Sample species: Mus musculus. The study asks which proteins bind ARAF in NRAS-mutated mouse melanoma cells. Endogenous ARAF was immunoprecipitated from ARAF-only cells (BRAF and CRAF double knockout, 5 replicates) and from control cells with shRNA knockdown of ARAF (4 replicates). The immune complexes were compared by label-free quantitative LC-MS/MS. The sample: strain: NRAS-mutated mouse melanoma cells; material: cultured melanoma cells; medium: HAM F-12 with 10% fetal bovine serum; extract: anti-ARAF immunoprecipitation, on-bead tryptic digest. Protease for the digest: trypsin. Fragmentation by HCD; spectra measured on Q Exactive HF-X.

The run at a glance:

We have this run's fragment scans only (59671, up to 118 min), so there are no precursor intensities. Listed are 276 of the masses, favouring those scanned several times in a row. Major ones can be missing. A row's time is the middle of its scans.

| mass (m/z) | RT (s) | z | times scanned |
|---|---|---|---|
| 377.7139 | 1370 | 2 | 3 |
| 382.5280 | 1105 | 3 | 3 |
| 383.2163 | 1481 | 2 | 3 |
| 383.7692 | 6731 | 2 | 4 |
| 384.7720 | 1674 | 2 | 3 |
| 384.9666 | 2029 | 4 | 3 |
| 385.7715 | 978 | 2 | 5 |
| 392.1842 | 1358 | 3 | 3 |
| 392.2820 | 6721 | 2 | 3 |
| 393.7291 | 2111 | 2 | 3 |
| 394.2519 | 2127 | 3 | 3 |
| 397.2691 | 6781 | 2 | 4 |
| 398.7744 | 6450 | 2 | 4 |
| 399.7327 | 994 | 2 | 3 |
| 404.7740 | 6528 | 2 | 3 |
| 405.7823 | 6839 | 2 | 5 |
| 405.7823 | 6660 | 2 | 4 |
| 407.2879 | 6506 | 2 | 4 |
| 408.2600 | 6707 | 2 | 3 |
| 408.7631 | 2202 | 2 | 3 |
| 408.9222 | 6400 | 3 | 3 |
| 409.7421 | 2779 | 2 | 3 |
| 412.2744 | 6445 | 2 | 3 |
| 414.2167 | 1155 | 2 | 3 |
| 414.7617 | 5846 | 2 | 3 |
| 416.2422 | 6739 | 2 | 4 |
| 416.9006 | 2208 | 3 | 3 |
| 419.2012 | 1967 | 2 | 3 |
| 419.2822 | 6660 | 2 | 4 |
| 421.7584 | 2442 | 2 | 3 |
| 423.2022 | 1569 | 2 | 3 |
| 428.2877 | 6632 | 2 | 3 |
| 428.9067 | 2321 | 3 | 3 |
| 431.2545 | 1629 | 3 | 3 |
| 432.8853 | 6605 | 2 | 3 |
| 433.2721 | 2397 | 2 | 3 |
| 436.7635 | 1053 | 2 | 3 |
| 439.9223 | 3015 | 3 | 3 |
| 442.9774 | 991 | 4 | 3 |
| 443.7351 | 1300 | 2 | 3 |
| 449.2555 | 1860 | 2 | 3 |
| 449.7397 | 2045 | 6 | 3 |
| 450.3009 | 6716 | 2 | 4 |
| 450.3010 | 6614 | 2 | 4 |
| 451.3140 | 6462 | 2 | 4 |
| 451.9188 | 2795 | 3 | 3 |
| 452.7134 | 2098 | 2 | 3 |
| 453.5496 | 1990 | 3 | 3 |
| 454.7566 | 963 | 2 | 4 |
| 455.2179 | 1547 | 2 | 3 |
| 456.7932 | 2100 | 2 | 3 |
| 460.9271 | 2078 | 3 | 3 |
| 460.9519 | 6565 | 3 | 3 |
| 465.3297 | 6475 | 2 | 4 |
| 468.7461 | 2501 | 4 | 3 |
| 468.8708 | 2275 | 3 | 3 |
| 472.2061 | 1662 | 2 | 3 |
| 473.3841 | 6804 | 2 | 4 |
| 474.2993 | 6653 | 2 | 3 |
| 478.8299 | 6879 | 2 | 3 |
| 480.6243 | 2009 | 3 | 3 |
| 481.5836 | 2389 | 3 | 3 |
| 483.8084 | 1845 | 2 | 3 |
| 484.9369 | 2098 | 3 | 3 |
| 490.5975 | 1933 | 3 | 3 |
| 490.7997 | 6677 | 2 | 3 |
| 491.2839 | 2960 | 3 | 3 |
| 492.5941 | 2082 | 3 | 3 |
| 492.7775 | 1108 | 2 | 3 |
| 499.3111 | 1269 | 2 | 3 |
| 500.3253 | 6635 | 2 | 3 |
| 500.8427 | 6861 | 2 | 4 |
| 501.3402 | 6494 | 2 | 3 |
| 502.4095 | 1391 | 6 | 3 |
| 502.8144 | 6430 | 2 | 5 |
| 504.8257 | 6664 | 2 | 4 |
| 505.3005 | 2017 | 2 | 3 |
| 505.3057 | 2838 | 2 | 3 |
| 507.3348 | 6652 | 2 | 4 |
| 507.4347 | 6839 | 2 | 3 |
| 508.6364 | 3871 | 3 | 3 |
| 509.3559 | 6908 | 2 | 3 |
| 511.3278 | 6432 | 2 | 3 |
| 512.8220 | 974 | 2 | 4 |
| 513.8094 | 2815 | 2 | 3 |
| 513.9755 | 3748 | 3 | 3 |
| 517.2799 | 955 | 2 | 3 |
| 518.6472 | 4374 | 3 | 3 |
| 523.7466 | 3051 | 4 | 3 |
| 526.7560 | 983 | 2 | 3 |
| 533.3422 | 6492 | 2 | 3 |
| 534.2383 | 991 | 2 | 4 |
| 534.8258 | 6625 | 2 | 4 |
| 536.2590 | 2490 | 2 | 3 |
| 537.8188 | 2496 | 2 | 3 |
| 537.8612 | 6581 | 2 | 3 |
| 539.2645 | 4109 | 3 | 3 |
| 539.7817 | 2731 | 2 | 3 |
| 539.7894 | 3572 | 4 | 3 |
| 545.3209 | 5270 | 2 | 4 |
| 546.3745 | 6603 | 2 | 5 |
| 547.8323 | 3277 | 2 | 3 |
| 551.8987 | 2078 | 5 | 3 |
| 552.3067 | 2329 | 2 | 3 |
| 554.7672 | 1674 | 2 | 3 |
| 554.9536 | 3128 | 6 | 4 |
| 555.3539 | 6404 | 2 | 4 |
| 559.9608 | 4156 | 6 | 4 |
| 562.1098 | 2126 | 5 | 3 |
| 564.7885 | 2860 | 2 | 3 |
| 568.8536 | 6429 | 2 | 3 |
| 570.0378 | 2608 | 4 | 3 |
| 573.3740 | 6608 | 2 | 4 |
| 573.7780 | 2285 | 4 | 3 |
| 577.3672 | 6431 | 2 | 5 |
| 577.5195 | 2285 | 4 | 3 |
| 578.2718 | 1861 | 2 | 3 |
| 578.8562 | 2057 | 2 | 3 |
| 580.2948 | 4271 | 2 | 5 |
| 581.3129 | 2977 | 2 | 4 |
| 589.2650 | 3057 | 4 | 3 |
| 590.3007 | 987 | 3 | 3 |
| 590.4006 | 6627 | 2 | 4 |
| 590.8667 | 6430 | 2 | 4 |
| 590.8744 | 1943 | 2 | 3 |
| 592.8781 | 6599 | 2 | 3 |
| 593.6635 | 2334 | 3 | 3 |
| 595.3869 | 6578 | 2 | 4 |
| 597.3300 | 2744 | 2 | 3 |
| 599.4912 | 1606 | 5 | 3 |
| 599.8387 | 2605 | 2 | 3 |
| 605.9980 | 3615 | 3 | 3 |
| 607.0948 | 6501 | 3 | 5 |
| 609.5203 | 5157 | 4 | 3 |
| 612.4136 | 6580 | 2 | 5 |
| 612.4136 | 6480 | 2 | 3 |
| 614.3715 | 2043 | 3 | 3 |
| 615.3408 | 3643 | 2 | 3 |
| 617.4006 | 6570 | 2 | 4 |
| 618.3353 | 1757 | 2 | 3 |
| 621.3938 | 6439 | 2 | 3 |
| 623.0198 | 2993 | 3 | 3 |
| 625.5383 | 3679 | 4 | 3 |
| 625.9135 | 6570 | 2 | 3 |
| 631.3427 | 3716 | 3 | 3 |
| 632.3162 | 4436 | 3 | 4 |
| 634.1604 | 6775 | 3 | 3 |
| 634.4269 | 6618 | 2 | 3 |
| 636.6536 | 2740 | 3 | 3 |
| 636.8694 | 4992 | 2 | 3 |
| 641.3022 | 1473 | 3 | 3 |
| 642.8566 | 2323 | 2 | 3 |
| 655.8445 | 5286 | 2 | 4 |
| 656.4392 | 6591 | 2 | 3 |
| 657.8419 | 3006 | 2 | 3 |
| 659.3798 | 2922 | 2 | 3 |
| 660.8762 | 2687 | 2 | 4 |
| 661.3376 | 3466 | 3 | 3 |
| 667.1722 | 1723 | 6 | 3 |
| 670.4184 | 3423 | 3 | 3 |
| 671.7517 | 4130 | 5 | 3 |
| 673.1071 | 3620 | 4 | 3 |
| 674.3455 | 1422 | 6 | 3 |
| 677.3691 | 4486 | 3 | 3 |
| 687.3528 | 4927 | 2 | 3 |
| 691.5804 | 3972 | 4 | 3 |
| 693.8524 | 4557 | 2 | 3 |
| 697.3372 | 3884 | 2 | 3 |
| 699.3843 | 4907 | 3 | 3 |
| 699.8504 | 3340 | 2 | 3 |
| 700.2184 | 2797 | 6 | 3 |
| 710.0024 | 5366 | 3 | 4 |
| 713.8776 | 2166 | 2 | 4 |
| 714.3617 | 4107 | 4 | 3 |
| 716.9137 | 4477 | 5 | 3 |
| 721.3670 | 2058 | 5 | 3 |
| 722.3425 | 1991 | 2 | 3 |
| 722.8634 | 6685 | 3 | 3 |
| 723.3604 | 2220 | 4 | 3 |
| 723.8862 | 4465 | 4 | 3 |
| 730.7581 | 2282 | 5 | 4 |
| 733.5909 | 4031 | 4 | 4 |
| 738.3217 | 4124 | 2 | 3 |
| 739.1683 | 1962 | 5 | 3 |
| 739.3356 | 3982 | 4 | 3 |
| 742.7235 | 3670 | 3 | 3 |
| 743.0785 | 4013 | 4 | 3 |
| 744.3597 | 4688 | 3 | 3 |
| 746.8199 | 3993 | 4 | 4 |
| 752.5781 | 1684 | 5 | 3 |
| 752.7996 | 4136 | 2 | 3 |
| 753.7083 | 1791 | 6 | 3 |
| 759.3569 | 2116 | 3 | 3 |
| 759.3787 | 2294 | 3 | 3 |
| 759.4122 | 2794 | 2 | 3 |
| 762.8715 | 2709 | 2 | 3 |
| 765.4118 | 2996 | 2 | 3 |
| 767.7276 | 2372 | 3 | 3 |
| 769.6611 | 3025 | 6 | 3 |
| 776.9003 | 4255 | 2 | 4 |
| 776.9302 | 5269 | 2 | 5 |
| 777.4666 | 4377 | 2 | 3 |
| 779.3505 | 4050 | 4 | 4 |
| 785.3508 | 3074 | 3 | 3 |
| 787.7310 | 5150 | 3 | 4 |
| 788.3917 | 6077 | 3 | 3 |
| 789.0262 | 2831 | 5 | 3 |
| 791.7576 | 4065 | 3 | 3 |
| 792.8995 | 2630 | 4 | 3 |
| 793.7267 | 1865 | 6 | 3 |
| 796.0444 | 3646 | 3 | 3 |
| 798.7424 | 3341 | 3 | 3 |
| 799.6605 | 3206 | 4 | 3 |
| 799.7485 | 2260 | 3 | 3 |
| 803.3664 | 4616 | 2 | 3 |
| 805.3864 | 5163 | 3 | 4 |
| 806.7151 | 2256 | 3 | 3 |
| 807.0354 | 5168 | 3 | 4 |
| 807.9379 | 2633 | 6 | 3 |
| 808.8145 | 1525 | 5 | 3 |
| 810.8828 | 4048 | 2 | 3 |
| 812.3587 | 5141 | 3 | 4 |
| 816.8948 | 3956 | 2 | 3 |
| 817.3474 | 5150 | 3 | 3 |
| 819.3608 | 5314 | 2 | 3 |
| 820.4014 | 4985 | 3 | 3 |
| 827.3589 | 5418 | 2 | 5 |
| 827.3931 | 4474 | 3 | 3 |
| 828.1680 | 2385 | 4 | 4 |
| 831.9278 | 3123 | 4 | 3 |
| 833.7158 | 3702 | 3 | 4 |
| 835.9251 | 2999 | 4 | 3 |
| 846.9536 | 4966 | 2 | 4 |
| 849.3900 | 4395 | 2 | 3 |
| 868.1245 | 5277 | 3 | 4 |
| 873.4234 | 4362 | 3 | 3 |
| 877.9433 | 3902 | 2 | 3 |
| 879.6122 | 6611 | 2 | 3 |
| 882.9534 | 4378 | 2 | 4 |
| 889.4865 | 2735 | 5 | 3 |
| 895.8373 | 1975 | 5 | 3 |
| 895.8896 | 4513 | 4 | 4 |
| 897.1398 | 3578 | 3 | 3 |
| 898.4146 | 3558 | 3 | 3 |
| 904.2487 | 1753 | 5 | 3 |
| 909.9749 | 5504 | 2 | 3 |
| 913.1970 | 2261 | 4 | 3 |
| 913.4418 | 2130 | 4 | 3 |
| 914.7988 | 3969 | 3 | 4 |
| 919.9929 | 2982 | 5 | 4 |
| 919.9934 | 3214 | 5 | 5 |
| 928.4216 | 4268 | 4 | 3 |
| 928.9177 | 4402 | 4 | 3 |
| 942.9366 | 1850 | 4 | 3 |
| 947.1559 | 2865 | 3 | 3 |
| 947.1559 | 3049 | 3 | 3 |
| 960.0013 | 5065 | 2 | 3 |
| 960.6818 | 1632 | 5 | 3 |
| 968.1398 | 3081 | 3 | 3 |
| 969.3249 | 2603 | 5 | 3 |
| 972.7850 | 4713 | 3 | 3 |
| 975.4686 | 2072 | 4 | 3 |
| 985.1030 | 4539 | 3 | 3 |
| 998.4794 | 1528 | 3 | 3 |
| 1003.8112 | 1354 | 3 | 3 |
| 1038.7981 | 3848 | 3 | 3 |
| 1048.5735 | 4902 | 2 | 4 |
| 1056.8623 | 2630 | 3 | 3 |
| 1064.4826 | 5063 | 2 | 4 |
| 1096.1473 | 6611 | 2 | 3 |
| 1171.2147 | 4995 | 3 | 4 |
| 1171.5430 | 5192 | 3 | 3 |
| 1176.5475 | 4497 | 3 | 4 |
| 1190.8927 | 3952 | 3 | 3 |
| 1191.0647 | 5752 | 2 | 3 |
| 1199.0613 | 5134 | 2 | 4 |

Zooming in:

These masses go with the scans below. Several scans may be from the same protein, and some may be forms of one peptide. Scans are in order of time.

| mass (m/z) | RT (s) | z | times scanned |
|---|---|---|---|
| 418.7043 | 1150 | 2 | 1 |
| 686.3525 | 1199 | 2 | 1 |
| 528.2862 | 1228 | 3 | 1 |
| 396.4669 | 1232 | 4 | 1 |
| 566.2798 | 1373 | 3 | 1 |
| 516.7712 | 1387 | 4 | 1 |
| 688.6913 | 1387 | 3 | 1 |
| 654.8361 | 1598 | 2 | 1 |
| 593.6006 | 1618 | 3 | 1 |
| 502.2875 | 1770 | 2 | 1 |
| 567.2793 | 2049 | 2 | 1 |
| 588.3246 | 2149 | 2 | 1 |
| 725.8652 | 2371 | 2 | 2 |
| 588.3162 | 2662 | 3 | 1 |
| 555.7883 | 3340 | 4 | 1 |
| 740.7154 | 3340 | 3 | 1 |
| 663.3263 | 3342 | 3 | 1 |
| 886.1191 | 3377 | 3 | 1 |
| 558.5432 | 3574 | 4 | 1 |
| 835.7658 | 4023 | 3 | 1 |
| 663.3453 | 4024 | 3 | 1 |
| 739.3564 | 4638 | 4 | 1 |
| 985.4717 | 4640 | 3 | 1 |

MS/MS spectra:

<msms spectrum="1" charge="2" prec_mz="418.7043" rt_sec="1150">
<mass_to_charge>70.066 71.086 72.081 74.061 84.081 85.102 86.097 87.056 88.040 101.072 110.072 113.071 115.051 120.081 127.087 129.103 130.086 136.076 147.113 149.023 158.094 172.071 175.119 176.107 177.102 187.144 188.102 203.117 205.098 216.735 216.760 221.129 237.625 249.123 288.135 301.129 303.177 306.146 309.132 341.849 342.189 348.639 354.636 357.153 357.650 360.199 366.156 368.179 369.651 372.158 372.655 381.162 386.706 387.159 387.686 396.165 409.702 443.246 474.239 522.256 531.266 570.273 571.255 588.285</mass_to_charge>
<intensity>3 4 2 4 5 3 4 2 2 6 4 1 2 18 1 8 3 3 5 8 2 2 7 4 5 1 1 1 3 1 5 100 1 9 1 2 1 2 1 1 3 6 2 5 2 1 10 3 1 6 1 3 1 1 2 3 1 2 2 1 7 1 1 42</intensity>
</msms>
Peak annotations:
74.061: a1
87.056: internal GG-CO
115.051: internal GG
120.081: immonium F
158.094: y1-NH3
172.071: internal GGG
175.119: y1
177.102: internal FG-CO
205.098: internal FG
221.129: a2
237.625: y6^2+
249.123: b2
288.135: b3-H2O
303.177: y3
306.146: b3
342.189: y4-H2O
360.199: y4
368.179: y9^2+
409.702: parent-H2O^2+
474.239: y6
531.266: y7
571.255: y8-NH3
588.285: y8
Top candidate: TFGGGGGGAR (very strong, 99%)

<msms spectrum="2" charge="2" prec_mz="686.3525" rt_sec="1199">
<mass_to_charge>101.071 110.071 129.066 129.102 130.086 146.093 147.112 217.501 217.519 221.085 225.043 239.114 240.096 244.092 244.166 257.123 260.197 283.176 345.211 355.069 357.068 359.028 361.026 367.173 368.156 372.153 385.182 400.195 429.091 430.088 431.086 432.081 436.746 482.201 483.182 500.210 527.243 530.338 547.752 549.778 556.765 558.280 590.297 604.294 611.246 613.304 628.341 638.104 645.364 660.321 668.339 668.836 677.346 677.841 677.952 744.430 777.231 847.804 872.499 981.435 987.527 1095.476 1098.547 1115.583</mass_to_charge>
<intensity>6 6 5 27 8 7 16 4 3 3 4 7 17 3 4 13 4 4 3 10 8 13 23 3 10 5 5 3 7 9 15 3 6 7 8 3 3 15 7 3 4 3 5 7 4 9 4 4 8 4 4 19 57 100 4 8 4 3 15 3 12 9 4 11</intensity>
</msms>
Peak annotations:
101.071: a1
129.102: y1-H2O
130.086: y1-NH3
147.112: y1
239.114: b2-H2O
240.096: b2-NH3
244.092: internal QD
257.123: b2
260.197: y2
367.173: b3-H2O
368.156: b3-NH3
372.153: internal QQD
385.182: b3
436.746: y7^2+
482.201: b4-H2O
483.182: b4-NH3
500.210: b4
530.338: y4
547.752: b9-H2O^2+
549.778: y9-NH3^2+
556.765: b9^2+
604.294: b10-H2O^2+
611.246: b5-NH3
613.304: b10^2+
628.341: y5-NH3
645.364: y5
677.346: parent-H2O^2+
677.841: parent-NH3^2+
744.430: y6
872.499: y7
981.435: b8-NH3
987.527: y8
1095.476: b9-NH3
1098.547: y9-NH3
1115.583: y9
Top candidate: QQQDQVDRNIK (very strong, 99%)

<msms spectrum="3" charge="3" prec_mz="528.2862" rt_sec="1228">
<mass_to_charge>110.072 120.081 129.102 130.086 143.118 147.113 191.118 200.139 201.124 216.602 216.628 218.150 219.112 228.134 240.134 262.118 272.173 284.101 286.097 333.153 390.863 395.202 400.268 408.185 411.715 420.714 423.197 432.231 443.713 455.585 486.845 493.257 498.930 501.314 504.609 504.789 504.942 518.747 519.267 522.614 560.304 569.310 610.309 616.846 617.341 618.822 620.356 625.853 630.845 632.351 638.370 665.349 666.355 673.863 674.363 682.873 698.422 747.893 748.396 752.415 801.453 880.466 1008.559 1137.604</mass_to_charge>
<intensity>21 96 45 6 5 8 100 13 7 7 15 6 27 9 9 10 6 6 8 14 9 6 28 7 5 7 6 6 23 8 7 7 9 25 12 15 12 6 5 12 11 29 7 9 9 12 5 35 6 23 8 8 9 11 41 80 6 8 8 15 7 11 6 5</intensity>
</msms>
Peak annotations:
110.072: immonium H
120.081: immonium F
129.102: y1-H2O
130.086: y1-NH3
147.113: y1
191.118: a2
200.139: internal NL-CO
219.112: b2
228.134: internal NL
262.118: internal FN
333.153: b3
400.268: y3
432.231: y7-NH3^2+
455.585: y11^3+
501.314: y4
504.609: y12^3+
504.789: y8^2+
504.942: y12^3+ 13C
522.614: parent-NH3^3+
560.304: y9-H2O^2+
569.310: y9^2+
616.846: y10-H2O^2+
617.341: y10-NH3^2+
620.356: y5-H2O
625.853: y10^2+
638.370: y5
673.863: y11-H2O^2+
674.363: y11-NH3^2+
682.873: y11^2+
747.893: y12-NH3^2+
748.396: y12-NH3^2+ 13C
752.415: y6
880.466: y7
1008.559: y8
1137.604: y9
Top candidate: AFNLEKQNHTPRK (very strong, 99%)

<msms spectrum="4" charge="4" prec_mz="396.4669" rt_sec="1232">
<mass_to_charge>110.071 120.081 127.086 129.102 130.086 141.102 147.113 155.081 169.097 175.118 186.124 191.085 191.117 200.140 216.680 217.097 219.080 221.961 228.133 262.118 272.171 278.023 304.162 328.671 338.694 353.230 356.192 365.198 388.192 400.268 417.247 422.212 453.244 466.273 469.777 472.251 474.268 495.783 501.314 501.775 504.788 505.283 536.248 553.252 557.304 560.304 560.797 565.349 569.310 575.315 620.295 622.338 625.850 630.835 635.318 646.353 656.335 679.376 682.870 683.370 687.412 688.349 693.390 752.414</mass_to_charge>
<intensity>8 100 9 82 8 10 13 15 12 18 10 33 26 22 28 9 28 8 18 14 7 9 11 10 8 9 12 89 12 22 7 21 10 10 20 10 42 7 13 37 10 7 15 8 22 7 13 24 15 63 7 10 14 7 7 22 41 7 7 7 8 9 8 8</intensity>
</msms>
The same neutral mass as scan 3, in a different charge state and at about the same time. Shared peaks include that scan's y1, y3, y4, y6, y8^2+, y9^2+, y10^2+ and y11^2+.
Peak annotations:
110.071: immonium H
120.081: immonium F
129.102: y1-H2O
130.086: y1-NH3
147.113: y1
191.117: a2
400.268: y3
495.783: y8-H2O^2+
501.314: y4
504.788: y8^2+
560.304: y9-H2O^2+
560.797: y9-NH3^2+
569.310: y9^2+
625.850: y10^2+
682.870: y11^2+
683.370: y11^2+ 13C
752.414: y6
Top candidate: AFNLEKQNHTPRK (very strong, 99%)

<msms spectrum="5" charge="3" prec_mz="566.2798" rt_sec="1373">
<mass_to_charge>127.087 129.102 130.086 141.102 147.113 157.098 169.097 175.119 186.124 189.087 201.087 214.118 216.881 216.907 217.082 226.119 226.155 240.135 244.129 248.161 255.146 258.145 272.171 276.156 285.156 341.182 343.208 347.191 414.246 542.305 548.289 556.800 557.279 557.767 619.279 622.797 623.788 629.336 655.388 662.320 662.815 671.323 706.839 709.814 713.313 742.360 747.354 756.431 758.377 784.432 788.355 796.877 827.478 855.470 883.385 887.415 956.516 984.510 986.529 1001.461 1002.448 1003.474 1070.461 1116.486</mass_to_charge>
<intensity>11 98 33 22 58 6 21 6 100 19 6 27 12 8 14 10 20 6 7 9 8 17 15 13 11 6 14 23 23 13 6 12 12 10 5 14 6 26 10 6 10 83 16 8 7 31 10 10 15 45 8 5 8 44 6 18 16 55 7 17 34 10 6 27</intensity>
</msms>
Peak annotations:
175.119: y1
186.124: a2
214.118: b2
240.135: internal AAP
255.146: y2-NH3
272.171: y2
285.156: b3
341.182: internal PKD
343.208: y3
414.246: y4
542.305: y5
622.797: y11^2+
629.336: y6
662.320: y12-H2O^2+
662.815: y12-NH3^2+
671.323: y12^2+
706.839: y13^2+
713.313: internal PKDNEE
742.360: y14^2+
758.377: y7
887.415: y8
1001.461: y9
1116.486: y10
Top candidate: NVAAPKDNEESQAAPR (very strong, 99%)

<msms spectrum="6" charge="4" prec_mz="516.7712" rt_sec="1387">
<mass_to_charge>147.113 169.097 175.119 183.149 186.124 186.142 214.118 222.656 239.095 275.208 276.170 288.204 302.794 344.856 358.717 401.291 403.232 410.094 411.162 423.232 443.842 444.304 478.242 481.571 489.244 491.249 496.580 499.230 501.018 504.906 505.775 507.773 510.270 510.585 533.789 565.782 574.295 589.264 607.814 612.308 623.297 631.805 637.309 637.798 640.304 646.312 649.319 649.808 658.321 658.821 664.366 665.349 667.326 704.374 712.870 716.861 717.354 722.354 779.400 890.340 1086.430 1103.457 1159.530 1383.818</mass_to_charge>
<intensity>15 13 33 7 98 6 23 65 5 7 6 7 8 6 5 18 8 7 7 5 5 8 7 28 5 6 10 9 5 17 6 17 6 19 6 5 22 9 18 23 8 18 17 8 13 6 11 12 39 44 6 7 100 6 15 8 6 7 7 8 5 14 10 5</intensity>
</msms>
Peak annotations:
147.113: y1
275.208: y2
607.814: y11^2+
612.308: y17^3+
640.304: b6
664.366: y12^2+
665.349: y6
704.374: y13-NH3^2+
779.400: y7
Top candidate: TKDASHPLGLQHNDGAFKK (strong, 90%)

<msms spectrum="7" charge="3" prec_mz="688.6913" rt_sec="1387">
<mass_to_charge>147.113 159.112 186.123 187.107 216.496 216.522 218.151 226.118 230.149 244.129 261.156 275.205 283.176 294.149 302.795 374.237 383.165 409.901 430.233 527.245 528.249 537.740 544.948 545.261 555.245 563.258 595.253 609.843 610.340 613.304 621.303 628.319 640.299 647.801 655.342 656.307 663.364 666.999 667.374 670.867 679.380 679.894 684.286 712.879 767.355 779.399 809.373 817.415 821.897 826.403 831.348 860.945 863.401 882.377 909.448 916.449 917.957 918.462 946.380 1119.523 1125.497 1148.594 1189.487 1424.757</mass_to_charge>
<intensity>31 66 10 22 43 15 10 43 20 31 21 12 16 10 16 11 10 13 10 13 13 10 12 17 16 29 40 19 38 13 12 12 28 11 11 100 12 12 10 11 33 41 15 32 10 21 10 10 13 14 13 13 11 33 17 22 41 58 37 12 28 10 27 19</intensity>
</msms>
The same neutral mass as scan 6, in a different charge state and at about the same time. The peaks in common include that scan's b6, y1, y2 and y7.
Peak annotations:
147.113: y1
230.149: b2
275.205: y2
640.299: b6
655.342: y12-H2O^2+
712.879: y13^2+
779.399: y7
821.897: b16^2+
909.448: y17-NH3^2+
916.449: y8
917.957: y17^2+
918.462: y17^2+ 13C
1148.594: b11
1424.757: y13
Top candidate: TKDASHPLGLQHNDGAFKK (strong, 90%)

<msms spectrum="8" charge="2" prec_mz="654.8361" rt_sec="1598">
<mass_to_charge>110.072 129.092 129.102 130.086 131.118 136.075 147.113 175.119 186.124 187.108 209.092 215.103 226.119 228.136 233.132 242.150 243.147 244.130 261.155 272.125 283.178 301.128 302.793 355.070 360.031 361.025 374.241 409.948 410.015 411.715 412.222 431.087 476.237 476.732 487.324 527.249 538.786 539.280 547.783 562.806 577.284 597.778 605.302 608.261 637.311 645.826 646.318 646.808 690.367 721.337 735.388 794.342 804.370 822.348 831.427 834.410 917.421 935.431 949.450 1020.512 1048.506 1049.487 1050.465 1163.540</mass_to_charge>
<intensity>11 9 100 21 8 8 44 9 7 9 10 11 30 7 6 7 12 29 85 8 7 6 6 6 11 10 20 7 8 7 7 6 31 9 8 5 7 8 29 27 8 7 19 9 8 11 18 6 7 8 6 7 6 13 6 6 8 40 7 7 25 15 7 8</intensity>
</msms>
Peak annotations:
129.102: y1-H2O
130.086: y1-NH3
147.113: y1
243.147: b2-H2O
244.130: y2-NH3
261.155: b2
374.241: y3
645.826: parent-H2O^2+
646.318: parent-NH3^2+
917.421: b8-H2O
935.431: b8
1048.506: b9
Top candidate: FLSLTEEDLNK (moderate, 75%); FLLSTEEDLNK (very weak, 15%)
Two adjacent residues could be the other way round.

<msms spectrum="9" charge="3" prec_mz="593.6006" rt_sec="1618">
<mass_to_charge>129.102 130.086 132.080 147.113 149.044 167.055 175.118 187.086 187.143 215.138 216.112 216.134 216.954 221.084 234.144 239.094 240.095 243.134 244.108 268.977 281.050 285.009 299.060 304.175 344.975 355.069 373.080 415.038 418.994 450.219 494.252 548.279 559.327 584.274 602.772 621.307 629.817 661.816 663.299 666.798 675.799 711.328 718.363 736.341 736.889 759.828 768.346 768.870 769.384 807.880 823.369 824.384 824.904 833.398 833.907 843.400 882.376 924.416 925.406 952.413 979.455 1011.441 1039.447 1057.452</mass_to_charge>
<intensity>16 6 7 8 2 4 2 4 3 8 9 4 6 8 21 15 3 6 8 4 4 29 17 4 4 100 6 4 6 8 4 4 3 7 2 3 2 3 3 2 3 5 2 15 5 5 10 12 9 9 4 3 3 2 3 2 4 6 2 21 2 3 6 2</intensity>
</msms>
Peak annotations:
175.118: y1
216.112: a2
244.108: b2
548.279: y5
602.772: y11-NH3^2+
663.299: y6
666.798: y12-H2O^2+
675.799: y12^2+
711.328: y13^2+
759.828: y14-NH3^2+
768.346: y14^2+
979.455: y9
Top candidate: GWNAEQNGMKDGTQSR (strong, 90%)

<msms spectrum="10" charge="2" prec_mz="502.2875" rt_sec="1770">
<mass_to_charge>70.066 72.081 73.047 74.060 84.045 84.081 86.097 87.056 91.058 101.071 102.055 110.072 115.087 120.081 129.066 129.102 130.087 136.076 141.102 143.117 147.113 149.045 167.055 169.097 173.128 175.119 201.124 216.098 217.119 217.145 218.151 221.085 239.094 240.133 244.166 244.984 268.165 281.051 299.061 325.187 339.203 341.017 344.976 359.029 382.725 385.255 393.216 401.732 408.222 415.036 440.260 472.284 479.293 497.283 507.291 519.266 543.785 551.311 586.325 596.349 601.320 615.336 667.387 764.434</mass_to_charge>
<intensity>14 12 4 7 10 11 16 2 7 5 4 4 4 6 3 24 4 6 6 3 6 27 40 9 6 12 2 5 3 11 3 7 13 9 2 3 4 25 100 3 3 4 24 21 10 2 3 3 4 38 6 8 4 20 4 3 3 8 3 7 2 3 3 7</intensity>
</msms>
Peak annotations:
70.066: immonium P
72.081: immonium V
84.045: a1
84.081: immonium K-NH3
101.071: immonium Q
175.119: y1
240.133: b2
382.725: y8^2+
408.222: b4
440.260: y4
479.293: a5
497.283: y5
507.291: b5
596.349: y6
667.387: y7
764.434: y8
Top candidate: [Gln->pyro-Glu]-QKPAVGPPAR (very strong, 99%)

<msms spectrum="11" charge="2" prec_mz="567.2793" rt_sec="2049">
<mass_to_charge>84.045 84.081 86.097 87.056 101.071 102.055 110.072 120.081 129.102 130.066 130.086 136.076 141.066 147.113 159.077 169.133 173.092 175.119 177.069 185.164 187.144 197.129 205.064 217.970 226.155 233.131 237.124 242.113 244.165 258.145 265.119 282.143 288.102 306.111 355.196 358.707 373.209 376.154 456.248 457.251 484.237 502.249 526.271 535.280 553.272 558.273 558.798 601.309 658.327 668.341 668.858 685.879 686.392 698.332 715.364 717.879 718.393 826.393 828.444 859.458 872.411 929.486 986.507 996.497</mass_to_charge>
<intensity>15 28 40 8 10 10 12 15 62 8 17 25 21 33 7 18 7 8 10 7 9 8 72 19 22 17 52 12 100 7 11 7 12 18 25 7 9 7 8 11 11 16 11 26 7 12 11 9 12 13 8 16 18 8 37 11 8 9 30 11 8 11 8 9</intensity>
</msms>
Peak annotations:
84.045: immonium E-H2O
84.081: immonium K-NH3
86.097: immonium L/I
87.056: immonium N
102.055: immonium E
129.102: y1-H2O
130.086: y1-NH3
141.066: b2-CH4SO
147.113: y1
159.077: internal GT
177.069: a2
205.064: b2
226.155: y2-H2O
242.113: b3-CH4SO
244.165: y2
288.102: b3-H2O
306.111: b3
355.196: y3-H2O
373.209: y3
456.248: y8-H2O^2+
484.237: y4-H2O
502.249: y4
535.280: parent-CH4SO^2+
558.273: parent-H2O^2+
601.309: y5
698.332: y6-NH3
715.364: y6
826.393: b8-CH4SO
828.444: y7
929.486: y8
986.507: y9
Top candidate: M[Oxidation]GTLNVEEPK (very strong, 99%)

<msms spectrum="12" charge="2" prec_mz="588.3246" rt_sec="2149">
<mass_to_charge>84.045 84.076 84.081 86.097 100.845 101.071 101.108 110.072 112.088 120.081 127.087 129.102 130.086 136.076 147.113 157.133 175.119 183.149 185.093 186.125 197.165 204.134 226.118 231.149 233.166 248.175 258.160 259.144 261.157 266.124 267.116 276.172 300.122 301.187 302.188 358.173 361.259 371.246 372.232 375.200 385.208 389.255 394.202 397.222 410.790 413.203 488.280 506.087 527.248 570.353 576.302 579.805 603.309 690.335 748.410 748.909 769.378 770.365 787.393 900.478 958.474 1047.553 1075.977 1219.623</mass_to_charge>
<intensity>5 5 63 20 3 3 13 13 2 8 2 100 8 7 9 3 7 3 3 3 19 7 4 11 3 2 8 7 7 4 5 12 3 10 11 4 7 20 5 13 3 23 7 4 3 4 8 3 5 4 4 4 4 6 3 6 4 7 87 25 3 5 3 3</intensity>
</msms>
Peak annotations:
84.081: immonium K-NH3
86.097: immonium L/I
101.108: a1
120.081: immonium F
129.102: y1-H2O
130.086: y1-NH3
147.113: y1
185.093: internal PS
186.125: y2-H2O
204.134: y2
248.175: a2
258.160: b2-H2O
259.144: b2-NH3
261.157: y3
276.172: b2
358.173: y4-NH3
361.259: a3
371.246: b3-H2O
372.232: b3-NH3
375.200: y4
389.255: b3
394.202: y8^2+
413.203: internal LPSD
488.280: y5
527.248: internal PSDIN
579.805: parent-NH3^2+
603.309: y6
690.335: y7
769.378: y8-H2O
770.365: y8-NH3
787.393: y8
900.478: y9
1047.553: y10
Top candidate: KFLPSDINGGK (very strong, 99%)

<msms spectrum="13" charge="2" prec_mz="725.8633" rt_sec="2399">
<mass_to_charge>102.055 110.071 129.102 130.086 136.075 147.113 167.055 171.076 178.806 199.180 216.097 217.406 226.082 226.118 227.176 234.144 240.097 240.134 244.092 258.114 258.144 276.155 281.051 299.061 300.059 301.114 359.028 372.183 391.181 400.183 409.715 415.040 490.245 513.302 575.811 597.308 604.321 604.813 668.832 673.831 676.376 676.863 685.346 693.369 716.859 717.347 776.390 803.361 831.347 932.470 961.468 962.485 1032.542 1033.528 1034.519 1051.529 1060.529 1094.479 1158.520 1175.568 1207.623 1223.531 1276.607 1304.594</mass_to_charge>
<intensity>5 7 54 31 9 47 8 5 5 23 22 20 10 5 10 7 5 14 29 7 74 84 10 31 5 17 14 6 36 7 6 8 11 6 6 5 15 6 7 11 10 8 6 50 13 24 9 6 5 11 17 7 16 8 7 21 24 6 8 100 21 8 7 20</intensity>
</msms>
Peak annotations:
102.055: immonium E
129.102: y1-H2O
130.086: y1-NH3
136.075: immonium Y
147.113: y1
216.097: a2
226.082: b2-H2O
244.092: b2
258.144: y2-H2O
276.155: y2
301.114: b3
391.181: y3
400.183: b4
490.245: y4
575.811: y9^2+
604.321: y10^2+
668.832: y11^2+
716.859: parent-H2O^2+
717.347: parent-NH3^2+
831.347: b7-NH3
961.468: b8
1032.542: a9
1033.528: y8-H2O
1034.519: y8-NH3
1051.529: y8
1060.529: b9
1158.520: b10-NH3
1175.568: b10
1207.623: y10
1276.607: a11
1304.594: b11
Top candidate: NEGVYRELVDEK (very strong, 99%)

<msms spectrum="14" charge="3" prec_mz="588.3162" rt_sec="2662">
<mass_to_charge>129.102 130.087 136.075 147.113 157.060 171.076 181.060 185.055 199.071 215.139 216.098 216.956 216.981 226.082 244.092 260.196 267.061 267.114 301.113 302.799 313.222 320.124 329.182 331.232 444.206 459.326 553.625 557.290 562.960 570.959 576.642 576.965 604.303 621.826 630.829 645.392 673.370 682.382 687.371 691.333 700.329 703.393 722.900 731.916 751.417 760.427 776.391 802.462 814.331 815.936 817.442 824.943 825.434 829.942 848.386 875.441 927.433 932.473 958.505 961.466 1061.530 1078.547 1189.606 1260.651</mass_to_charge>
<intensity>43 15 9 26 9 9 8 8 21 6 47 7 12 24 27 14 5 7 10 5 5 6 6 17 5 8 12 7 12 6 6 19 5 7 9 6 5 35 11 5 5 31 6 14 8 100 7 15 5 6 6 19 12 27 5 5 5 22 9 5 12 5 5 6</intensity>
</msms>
Relative to scan 13, the neutral mass is about 312.21 Da heavier. Shared peaks include that scan's b2, b3, b8 and y1. Moved by the same mass, divided by the ion's charge: scan 13's y3 to 703.393 (y6 here), y4 to 802.462 (y7 here), y9^2+ to 731.916 (y12^2+ here), y10^2+ to 760.427 (y13^2+ here), y11^2+ to 824.943 (y14^2+ here).
Peak annotations:
129.102: y1-H2O
130.087: y1-NH3
136.075: immonium Y
147.113: y1
216.098: a2
226.082: b2-H2O
244.092: b2
260.196: y2
301.113: b3
313.222: y3-H2O
329.182: internal EKA
331.232: y3
444.206: internal DEKA
459.326: y4
673.370: y11-H2O^2+
682.382: y11^2+
703.393: y6
722.900: y12-H2O^2+
731.916: y12^2+
751.417: y13-H2O^2+
760.427: y13^2+
802.462: y7
815.936: y14-H2O^2+
824.943: y14^2+
848.386: b7
961.466: b8
Top candidate: NEGVYRELVDEKALK (very strong, 99%)

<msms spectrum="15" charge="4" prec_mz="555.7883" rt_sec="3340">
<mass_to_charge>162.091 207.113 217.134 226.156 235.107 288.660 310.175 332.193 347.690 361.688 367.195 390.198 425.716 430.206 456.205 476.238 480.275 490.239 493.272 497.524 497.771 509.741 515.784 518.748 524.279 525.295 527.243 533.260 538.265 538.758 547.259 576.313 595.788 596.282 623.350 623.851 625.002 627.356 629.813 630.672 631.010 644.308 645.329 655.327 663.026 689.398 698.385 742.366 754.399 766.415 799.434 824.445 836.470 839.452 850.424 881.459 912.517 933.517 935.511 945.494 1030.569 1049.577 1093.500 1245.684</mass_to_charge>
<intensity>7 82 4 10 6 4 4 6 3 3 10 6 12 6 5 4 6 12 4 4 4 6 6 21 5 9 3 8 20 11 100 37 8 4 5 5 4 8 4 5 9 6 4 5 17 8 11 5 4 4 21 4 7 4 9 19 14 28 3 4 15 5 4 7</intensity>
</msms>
Peak annotations:
288.660: y5^2+
332.193: y3
361.688: b6^2+
390.198: b7^2+
425.716: b8^2+
430.206: internal PFGQ
490.239: b9^2+
509.741: b10-H2O^2+
515.784: y9^2+
518.748: b10^2+
547.259: b11^2+
576.313: y5
595.788: b12^2+
644.308: b13^2+
689.398: y6
836.470: y7
850.424: b8
933.517: y8
1030.569: y9
1093.500: b11
Top candidate: HNRSNIGAEGGPPPFLPFGQK (very strong, 99%)

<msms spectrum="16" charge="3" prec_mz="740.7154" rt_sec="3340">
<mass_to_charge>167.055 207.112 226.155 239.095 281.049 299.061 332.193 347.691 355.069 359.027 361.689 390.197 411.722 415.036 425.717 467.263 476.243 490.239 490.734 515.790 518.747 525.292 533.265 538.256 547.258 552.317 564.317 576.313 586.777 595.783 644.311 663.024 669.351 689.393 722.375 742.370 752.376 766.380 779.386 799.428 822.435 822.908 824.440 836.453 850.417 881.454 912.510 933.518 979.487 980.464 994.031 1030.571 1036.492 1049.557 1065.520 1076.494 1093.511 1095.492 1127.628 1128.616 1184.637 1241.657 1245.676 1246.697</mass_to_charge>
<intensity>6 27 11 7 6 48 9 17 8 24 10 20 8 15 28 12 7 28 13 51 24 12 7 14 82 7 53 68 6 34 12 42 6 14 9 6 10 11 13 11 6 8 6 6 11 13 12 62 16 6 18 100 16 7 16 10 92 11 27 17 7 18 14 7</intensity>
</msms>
The same neutral mass as scan 15, at another charge and at about the same time. Shared peaks include that scan's b13^2+, y3, y5, y6, y7, y8, y9 and y9^2+.
Peak annotations:
332.193: y3
361.689: b6^2+
390.197: b7^2+
425.717: b8^2+
467.263: y8^2+
490.239: b9^2+
515.790: y9^2+
518.747: b10^2+
538.256: b11-H2O^2+
547.258: b11^2+
552.317: internal PPPFL
564.317: y10^2+
576.313: y5
586.777: b12-H2O^2+
595.783: b12^2+
644.311: b13^2+
689.393: y6
722.375: b6
766.380: b15^2+
779.386: b7
822.435: a8
822.908: b16^2+
836.453: y7
850.417: b8
933.518: y8
979.487: b9
1030.571: y9
1036.492: b10
1065.520: a11
1076.494: b11-NH3
1093.511: b11
1127.628: y10
1184.637: y11
1241.657: y12
Top candidate: HNRSNIGAEGGPPPFLPFGQK (very strong, 99%)

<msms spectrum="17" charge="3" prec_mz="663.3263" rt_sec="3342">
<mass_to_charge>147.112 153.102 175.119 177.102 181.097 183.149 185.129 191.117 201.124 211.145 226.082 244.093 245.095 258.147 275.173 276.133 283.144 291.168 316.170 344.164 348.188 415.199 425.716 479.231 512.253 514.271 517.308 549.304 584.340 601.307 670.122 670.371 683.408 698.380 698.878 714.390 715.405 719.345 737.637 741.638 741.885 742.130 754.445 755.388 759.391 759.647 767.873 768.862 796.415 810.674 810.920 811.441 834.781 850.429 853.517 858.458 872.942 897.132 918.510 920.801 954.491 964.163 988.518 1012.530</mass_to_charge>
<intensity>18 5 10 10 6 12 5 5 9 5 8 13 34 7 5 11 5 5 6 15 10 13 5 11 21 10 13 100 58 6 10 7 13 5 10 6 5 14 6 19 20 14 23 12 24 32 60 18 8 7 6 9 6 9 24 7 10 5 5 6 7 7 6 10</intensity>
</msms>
Peak annotations:
175.119: y1
226.082: b2-H2O
244.093: b2
425.716: y6^2+
719.345: y11^2+
767.873: y12^2+
850.429: y6
872.942: y14^2+
Top candidate: ENPLPPEFVDYNNQRR (strong, 90%)

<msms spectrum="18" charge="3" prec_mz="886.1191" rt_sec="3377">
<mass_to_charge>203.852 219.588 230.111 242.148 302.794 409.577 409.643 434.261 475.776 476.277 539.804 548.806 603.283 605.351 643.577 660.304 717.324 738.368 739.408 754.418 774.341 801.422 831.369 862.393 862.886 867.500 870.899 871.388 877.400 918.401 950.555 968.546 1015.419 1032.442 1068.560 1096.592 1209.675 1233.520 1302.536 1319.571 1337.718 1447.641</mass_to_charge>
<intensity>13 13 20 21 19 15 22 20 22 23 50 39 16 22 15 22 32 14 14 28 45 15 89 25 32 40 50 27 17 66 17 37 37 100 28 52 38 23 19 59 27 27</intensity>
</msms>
Peak annotations:
230.111: internal TQ
242.148: internal QI
434.261: b7^2+
475.776: b8-H2O^2+
476.277: b8-H2O^2+ 13C
539.804: b9-H2O^2+
548.806: b9^2+
603.283: y9
605.351: b10^2+
660.304: y10
717.324: y11
754.418: b6
774.341: y12
831.369: y13
867.500: b7
918.401: y14
968.546: b8
1015.419: y15-NH3
1032.442: y15
1096.592: b9
1209.675: b10
1319.571: y18
1447.641: y19
Top candidate: QVLRQELTQIQSSLNSGGGGGGGGGGGGK (strong, 90%)

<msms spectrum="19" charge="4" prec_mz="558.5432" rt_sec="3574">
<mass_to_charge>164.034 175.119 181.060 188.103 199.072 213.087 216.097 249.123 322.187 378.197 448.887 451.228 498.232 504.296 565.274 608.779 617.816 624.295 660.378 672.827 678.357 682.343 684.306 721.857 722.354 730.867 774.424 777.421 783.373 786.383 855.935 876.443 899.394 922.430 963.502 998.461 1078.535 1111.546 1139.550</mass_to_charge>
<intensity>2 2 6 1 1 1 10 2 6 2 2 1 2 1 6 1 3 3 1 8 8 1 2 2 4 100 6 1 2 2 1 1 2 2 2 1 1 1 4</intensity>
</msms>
Peak annotations:
322.187: b6-NH3^2+
448.887: y11^3+
504.296: b4
624.295: y10^2+
660.378: b6
672.827: y11^2+
774.424: b7
786.383: y13^2+
855.935: y15-NH3^2+
922.430: y7
Top candidate: SRLFVGNLPPDITEEEMRK (strong, 90%)
Probable co-eluting peptide: SQPERDWVLNEFR, 3+, precursor 559.28. Ions: y1 175.119, b2 216.097, y3 451.228, y4 565.274, y5 678.357, y6 777.421, b7 899.394, y7 963.502, b8 998.461, y8 1078.535, b9 1111.546

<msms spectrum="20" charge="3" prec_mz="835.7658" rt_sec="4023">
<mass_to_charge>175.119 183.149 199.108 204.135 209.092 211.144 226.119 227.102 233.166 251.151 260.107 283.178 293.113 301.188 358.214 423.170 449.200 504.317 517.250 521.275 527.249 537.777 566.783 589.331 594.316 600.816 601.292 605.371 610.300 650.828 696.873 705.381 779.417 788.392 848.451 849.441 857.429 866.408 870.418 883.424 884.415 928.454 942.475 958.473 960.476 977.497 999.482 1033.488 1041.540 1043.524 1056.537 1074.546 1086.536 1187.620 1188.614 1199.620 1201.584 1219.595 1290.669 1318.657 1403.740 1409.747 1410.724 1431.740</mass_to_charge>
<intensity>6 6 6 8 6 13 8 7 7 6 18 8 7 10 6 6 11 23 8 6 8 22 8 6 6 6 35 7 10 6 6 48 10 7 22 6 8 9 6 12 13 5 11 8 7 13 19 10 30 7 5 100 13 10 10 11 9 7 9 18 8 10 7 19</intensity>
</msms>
Peak annotations:
183.149: internal LP-CO
199.108: internal TP
204.135: y3^2+
209.092: internal PE-H2O
211.144: internal LP
227.102: internal PE
260.107: b2
423.170: b3
504.317: y4
517.250: b8^2+
537.777: y10^2+
566.783: b9^2+
594.316: y11^2+
601.292: b10-H2O^2+
605.371: y5
610.300: b10^2+
650.828: b11-H2O^2+
848.451: y8
960.476: y9-NH3
977.497: y9
1033.488: b8
1056.537: y10-H2O
1074.546: y10
1187.620: y11
1188.614: y11 13C
1201.584: b10-H2O
1219.595: b10
1290.669: a11
1318.657: b11
1403.740: a12
1431.740: b12
Top candidate: MQYPRQTQVSVLPEGGETPLFK (very strong, 99%)
Probable co-eluting peptide: LFPLIQTMHSNLAGK, 2+, precursor 835.46. Ions: b3 358.214, y6 589.331, y8 857.429, y9 958.473, y10 1086.536, y11 1199.620

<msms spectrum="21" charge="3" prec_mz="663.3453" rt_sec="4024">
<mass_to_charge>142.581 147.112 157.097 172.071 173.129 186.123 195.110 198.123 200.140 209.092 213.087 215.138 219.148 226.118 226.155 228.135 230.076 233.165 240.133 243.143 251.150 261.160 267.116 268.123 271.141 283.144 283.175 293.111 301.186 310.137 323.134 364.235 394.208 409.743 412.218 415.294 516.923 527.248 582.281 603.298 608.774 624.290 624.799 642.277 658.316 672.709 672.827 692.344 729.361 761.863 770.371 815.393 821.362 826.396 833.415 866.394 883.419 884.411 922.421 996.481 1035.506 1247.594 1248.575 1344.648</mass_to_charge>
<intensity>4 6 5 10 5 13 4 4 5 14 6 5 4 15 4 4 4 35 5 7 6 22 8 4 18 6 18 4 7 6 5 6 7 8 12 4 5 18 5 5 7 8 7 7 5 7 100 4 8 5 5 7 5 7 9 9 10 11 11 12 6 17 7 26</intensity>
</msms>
Against scan 19, this peptide measures about 243.13 Da lighter. Shared peaks include scan 19's y7, y10^2+ and y11^2+. Shifted by that mass: scan 19's b4 to 261.160 (b2 here).
Peak annotations:
147.112: y1
233.165: a2
261.160: b2
271.141: internal VGN
310.137: internal PPD
624.290: y10^2+
672.827: y11^2+
692.344: y5
729.361: y12^2+
922.421: y7
1035.506: y8
1247.594: y10
1344.648: y11
Top candidate: LFVGNLPPDITEEEMRK (very strong, 99%)

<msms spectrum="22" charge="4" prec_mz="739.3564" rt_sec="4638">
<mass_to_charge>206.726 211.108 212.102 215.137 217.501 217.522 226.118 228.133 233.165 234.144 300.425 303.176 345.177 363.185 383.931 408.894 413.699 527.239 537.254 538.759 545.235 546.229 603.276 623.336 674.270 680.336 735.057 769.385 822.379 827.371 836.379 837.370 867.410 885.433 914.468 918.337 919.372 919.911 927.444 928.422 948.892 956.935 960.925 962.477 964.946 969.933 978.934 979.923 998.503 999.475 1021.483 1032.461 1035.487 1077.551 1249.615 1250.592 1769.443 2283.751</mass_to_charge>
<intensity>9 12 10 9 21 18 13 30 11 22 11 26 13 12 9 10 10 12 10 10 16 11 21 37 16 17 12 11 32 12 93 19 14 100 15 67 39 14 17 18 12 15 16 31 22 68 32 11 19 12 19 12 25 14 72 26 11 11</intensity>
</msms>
Peak annotations:
215.137: internal TL
234.144: y2
345.177: y3-H2O
363.185: y3
545.235: b5
623.336: y5
674.270: b6
827.371: b16-H2O^2+
836.379: b16^2+
867.410: y7-H2O
885.433: y7
918.337: b8
919.911: b18-NH3^2+
928.422: b18^2+
962.477: y18^2+
969.933: b19-H2O^2+
978.934: b19^2+
998.503: y8
1035.487: b20^2+
Top candidate: GRSEDEEDLGTARPSAPSTLFDFLESK (strong, 90%)

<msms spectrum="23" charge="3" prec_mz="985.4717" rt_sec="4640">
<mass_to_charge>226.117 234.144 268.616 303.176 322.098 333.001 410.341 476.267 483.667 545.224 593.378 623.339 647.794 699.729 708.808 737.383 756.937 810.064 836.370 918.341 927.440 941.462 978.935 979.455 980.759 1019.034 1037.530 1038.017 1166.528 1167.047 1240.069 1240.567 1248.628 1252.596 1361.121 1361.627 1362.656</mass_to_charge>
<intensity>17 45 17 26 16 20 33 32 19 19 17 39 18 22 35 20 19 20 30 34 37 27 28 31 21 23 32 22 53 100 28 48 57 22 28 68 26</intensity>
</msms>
Same neutral mass as scan 22, at another charge and at about the same time. Recurring here: that scan's b5, b8, b16^2+, b19^2+, y2 and y5.
Peak annotations:
234.144: y2
476.267: y4
545.224: b5
623.339: y5
708.808: b13^2+
836.370: b16^2+
918.341: b8
978.935: b19^2+
979.455: parent-H2O^3+
1019.034: y19^2+
1166.528: b22^2+
1240.069: b23^2+
1240.567: b23^2+ 13C
1361.121: b25^2+
1361.627: b25^2+ 13C
1362.656: y25-NH3^2+
Top candidate: GRSEDEEDLGTARPSAPSTLFDFLESK (strong, 90%)

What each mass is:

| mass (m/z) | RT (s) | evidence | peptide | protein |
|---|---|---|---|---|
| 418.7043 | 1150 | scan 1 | TFGGGGGGAR | Tdrd3 |
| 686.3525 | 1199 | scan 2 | QQQDQVDRNIK | Nono |
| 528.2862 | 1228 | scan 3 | AFNLEKQNHTPRK | Nono |
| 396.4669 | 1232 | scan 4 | AFNLEKQNHTPRK | Nono |
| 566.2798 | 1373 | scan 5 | NVAAPKDNEESQAAPR | Tdrd3 |
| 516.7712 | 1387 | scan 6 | TKDASHPLGLQHNDGAFKK | Tdrd3 |
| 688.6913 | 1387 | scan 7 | TKDASHPLGLQHNDGAFKK | Tdrd3 |
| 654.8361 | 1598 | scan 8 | FLSLTEEDLNK (uncertain) | Zcchc14, if the peptide is right |
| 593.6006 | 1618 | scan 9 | GWNAEQNGMKDGTQSR | Tdrd3 |
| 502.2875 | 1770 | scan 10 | [Gln->pyro-Glu]-QKPAVGPPAR | Tdrd3 |
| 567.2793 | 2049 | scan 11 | M[Oxidation]GTLNVEEPK | Tdrd3 |
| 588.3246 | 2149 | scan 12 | KFLPSDINGGK | Tdrd3 |
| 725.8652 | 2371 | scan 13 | NEGVYRELVDEK | Tdrd3 |
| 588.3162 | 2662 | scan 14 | NEGVYRELVDEKALK | Tdrd3 |
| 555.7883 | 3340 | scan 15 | HNRSNIGAEGGPPPFLPFGQK | Tdrd3 |
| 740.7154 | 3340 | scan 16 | HNRSNIGAEGGPPPFLPFGQK | Tdrd3 |
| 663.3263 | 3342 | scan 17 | ENPLPPEFVDYNNQRR | Tdrd3 |
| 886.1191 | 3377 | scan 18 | QVLRQELTQIQSSLNSGGGGGGGGGGGGK | Zcchc14 |
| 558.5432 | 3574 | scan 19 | SRLFVGNLPPDITEEEMRK | Nono |
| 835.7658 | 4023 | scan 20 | MQYPRQTQVSVLPEGGETPLFK | Gsn |
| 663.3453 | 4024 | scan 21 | LFVGNLPPDITEEEMRK | Nono |
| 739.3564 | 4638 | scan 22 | GRSEDEEDLGTARPSAPSTLFDFLESK | Tdrd3 |
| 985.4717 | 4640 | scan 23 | GRSEDEEDLGTARPSAPSTLFDFLESK | Tdrd3 |

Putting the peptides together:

- Scans 1, 5, 6, 7, 9, 10, 11, 12, 13, 14, 15, 16, 17, 22 and 23: 12 peptides of Tudor domain-containing protein 3 (Tdrd3, Q91W18). These scans cover residues 51-61, 78-93, 170-190, 242-251, 279-293, 329-338, 347-383, 396-411, 480-498 and 518-533 of its 743 residues.
- Scans 2, 3, 4, 19 and 21: 4 peptides of Non-POU domain-containing octamer-binding protein (Nono, Q99K48). These scans cover residues 6-18, 76-94 and 282-292 of its 473 residues.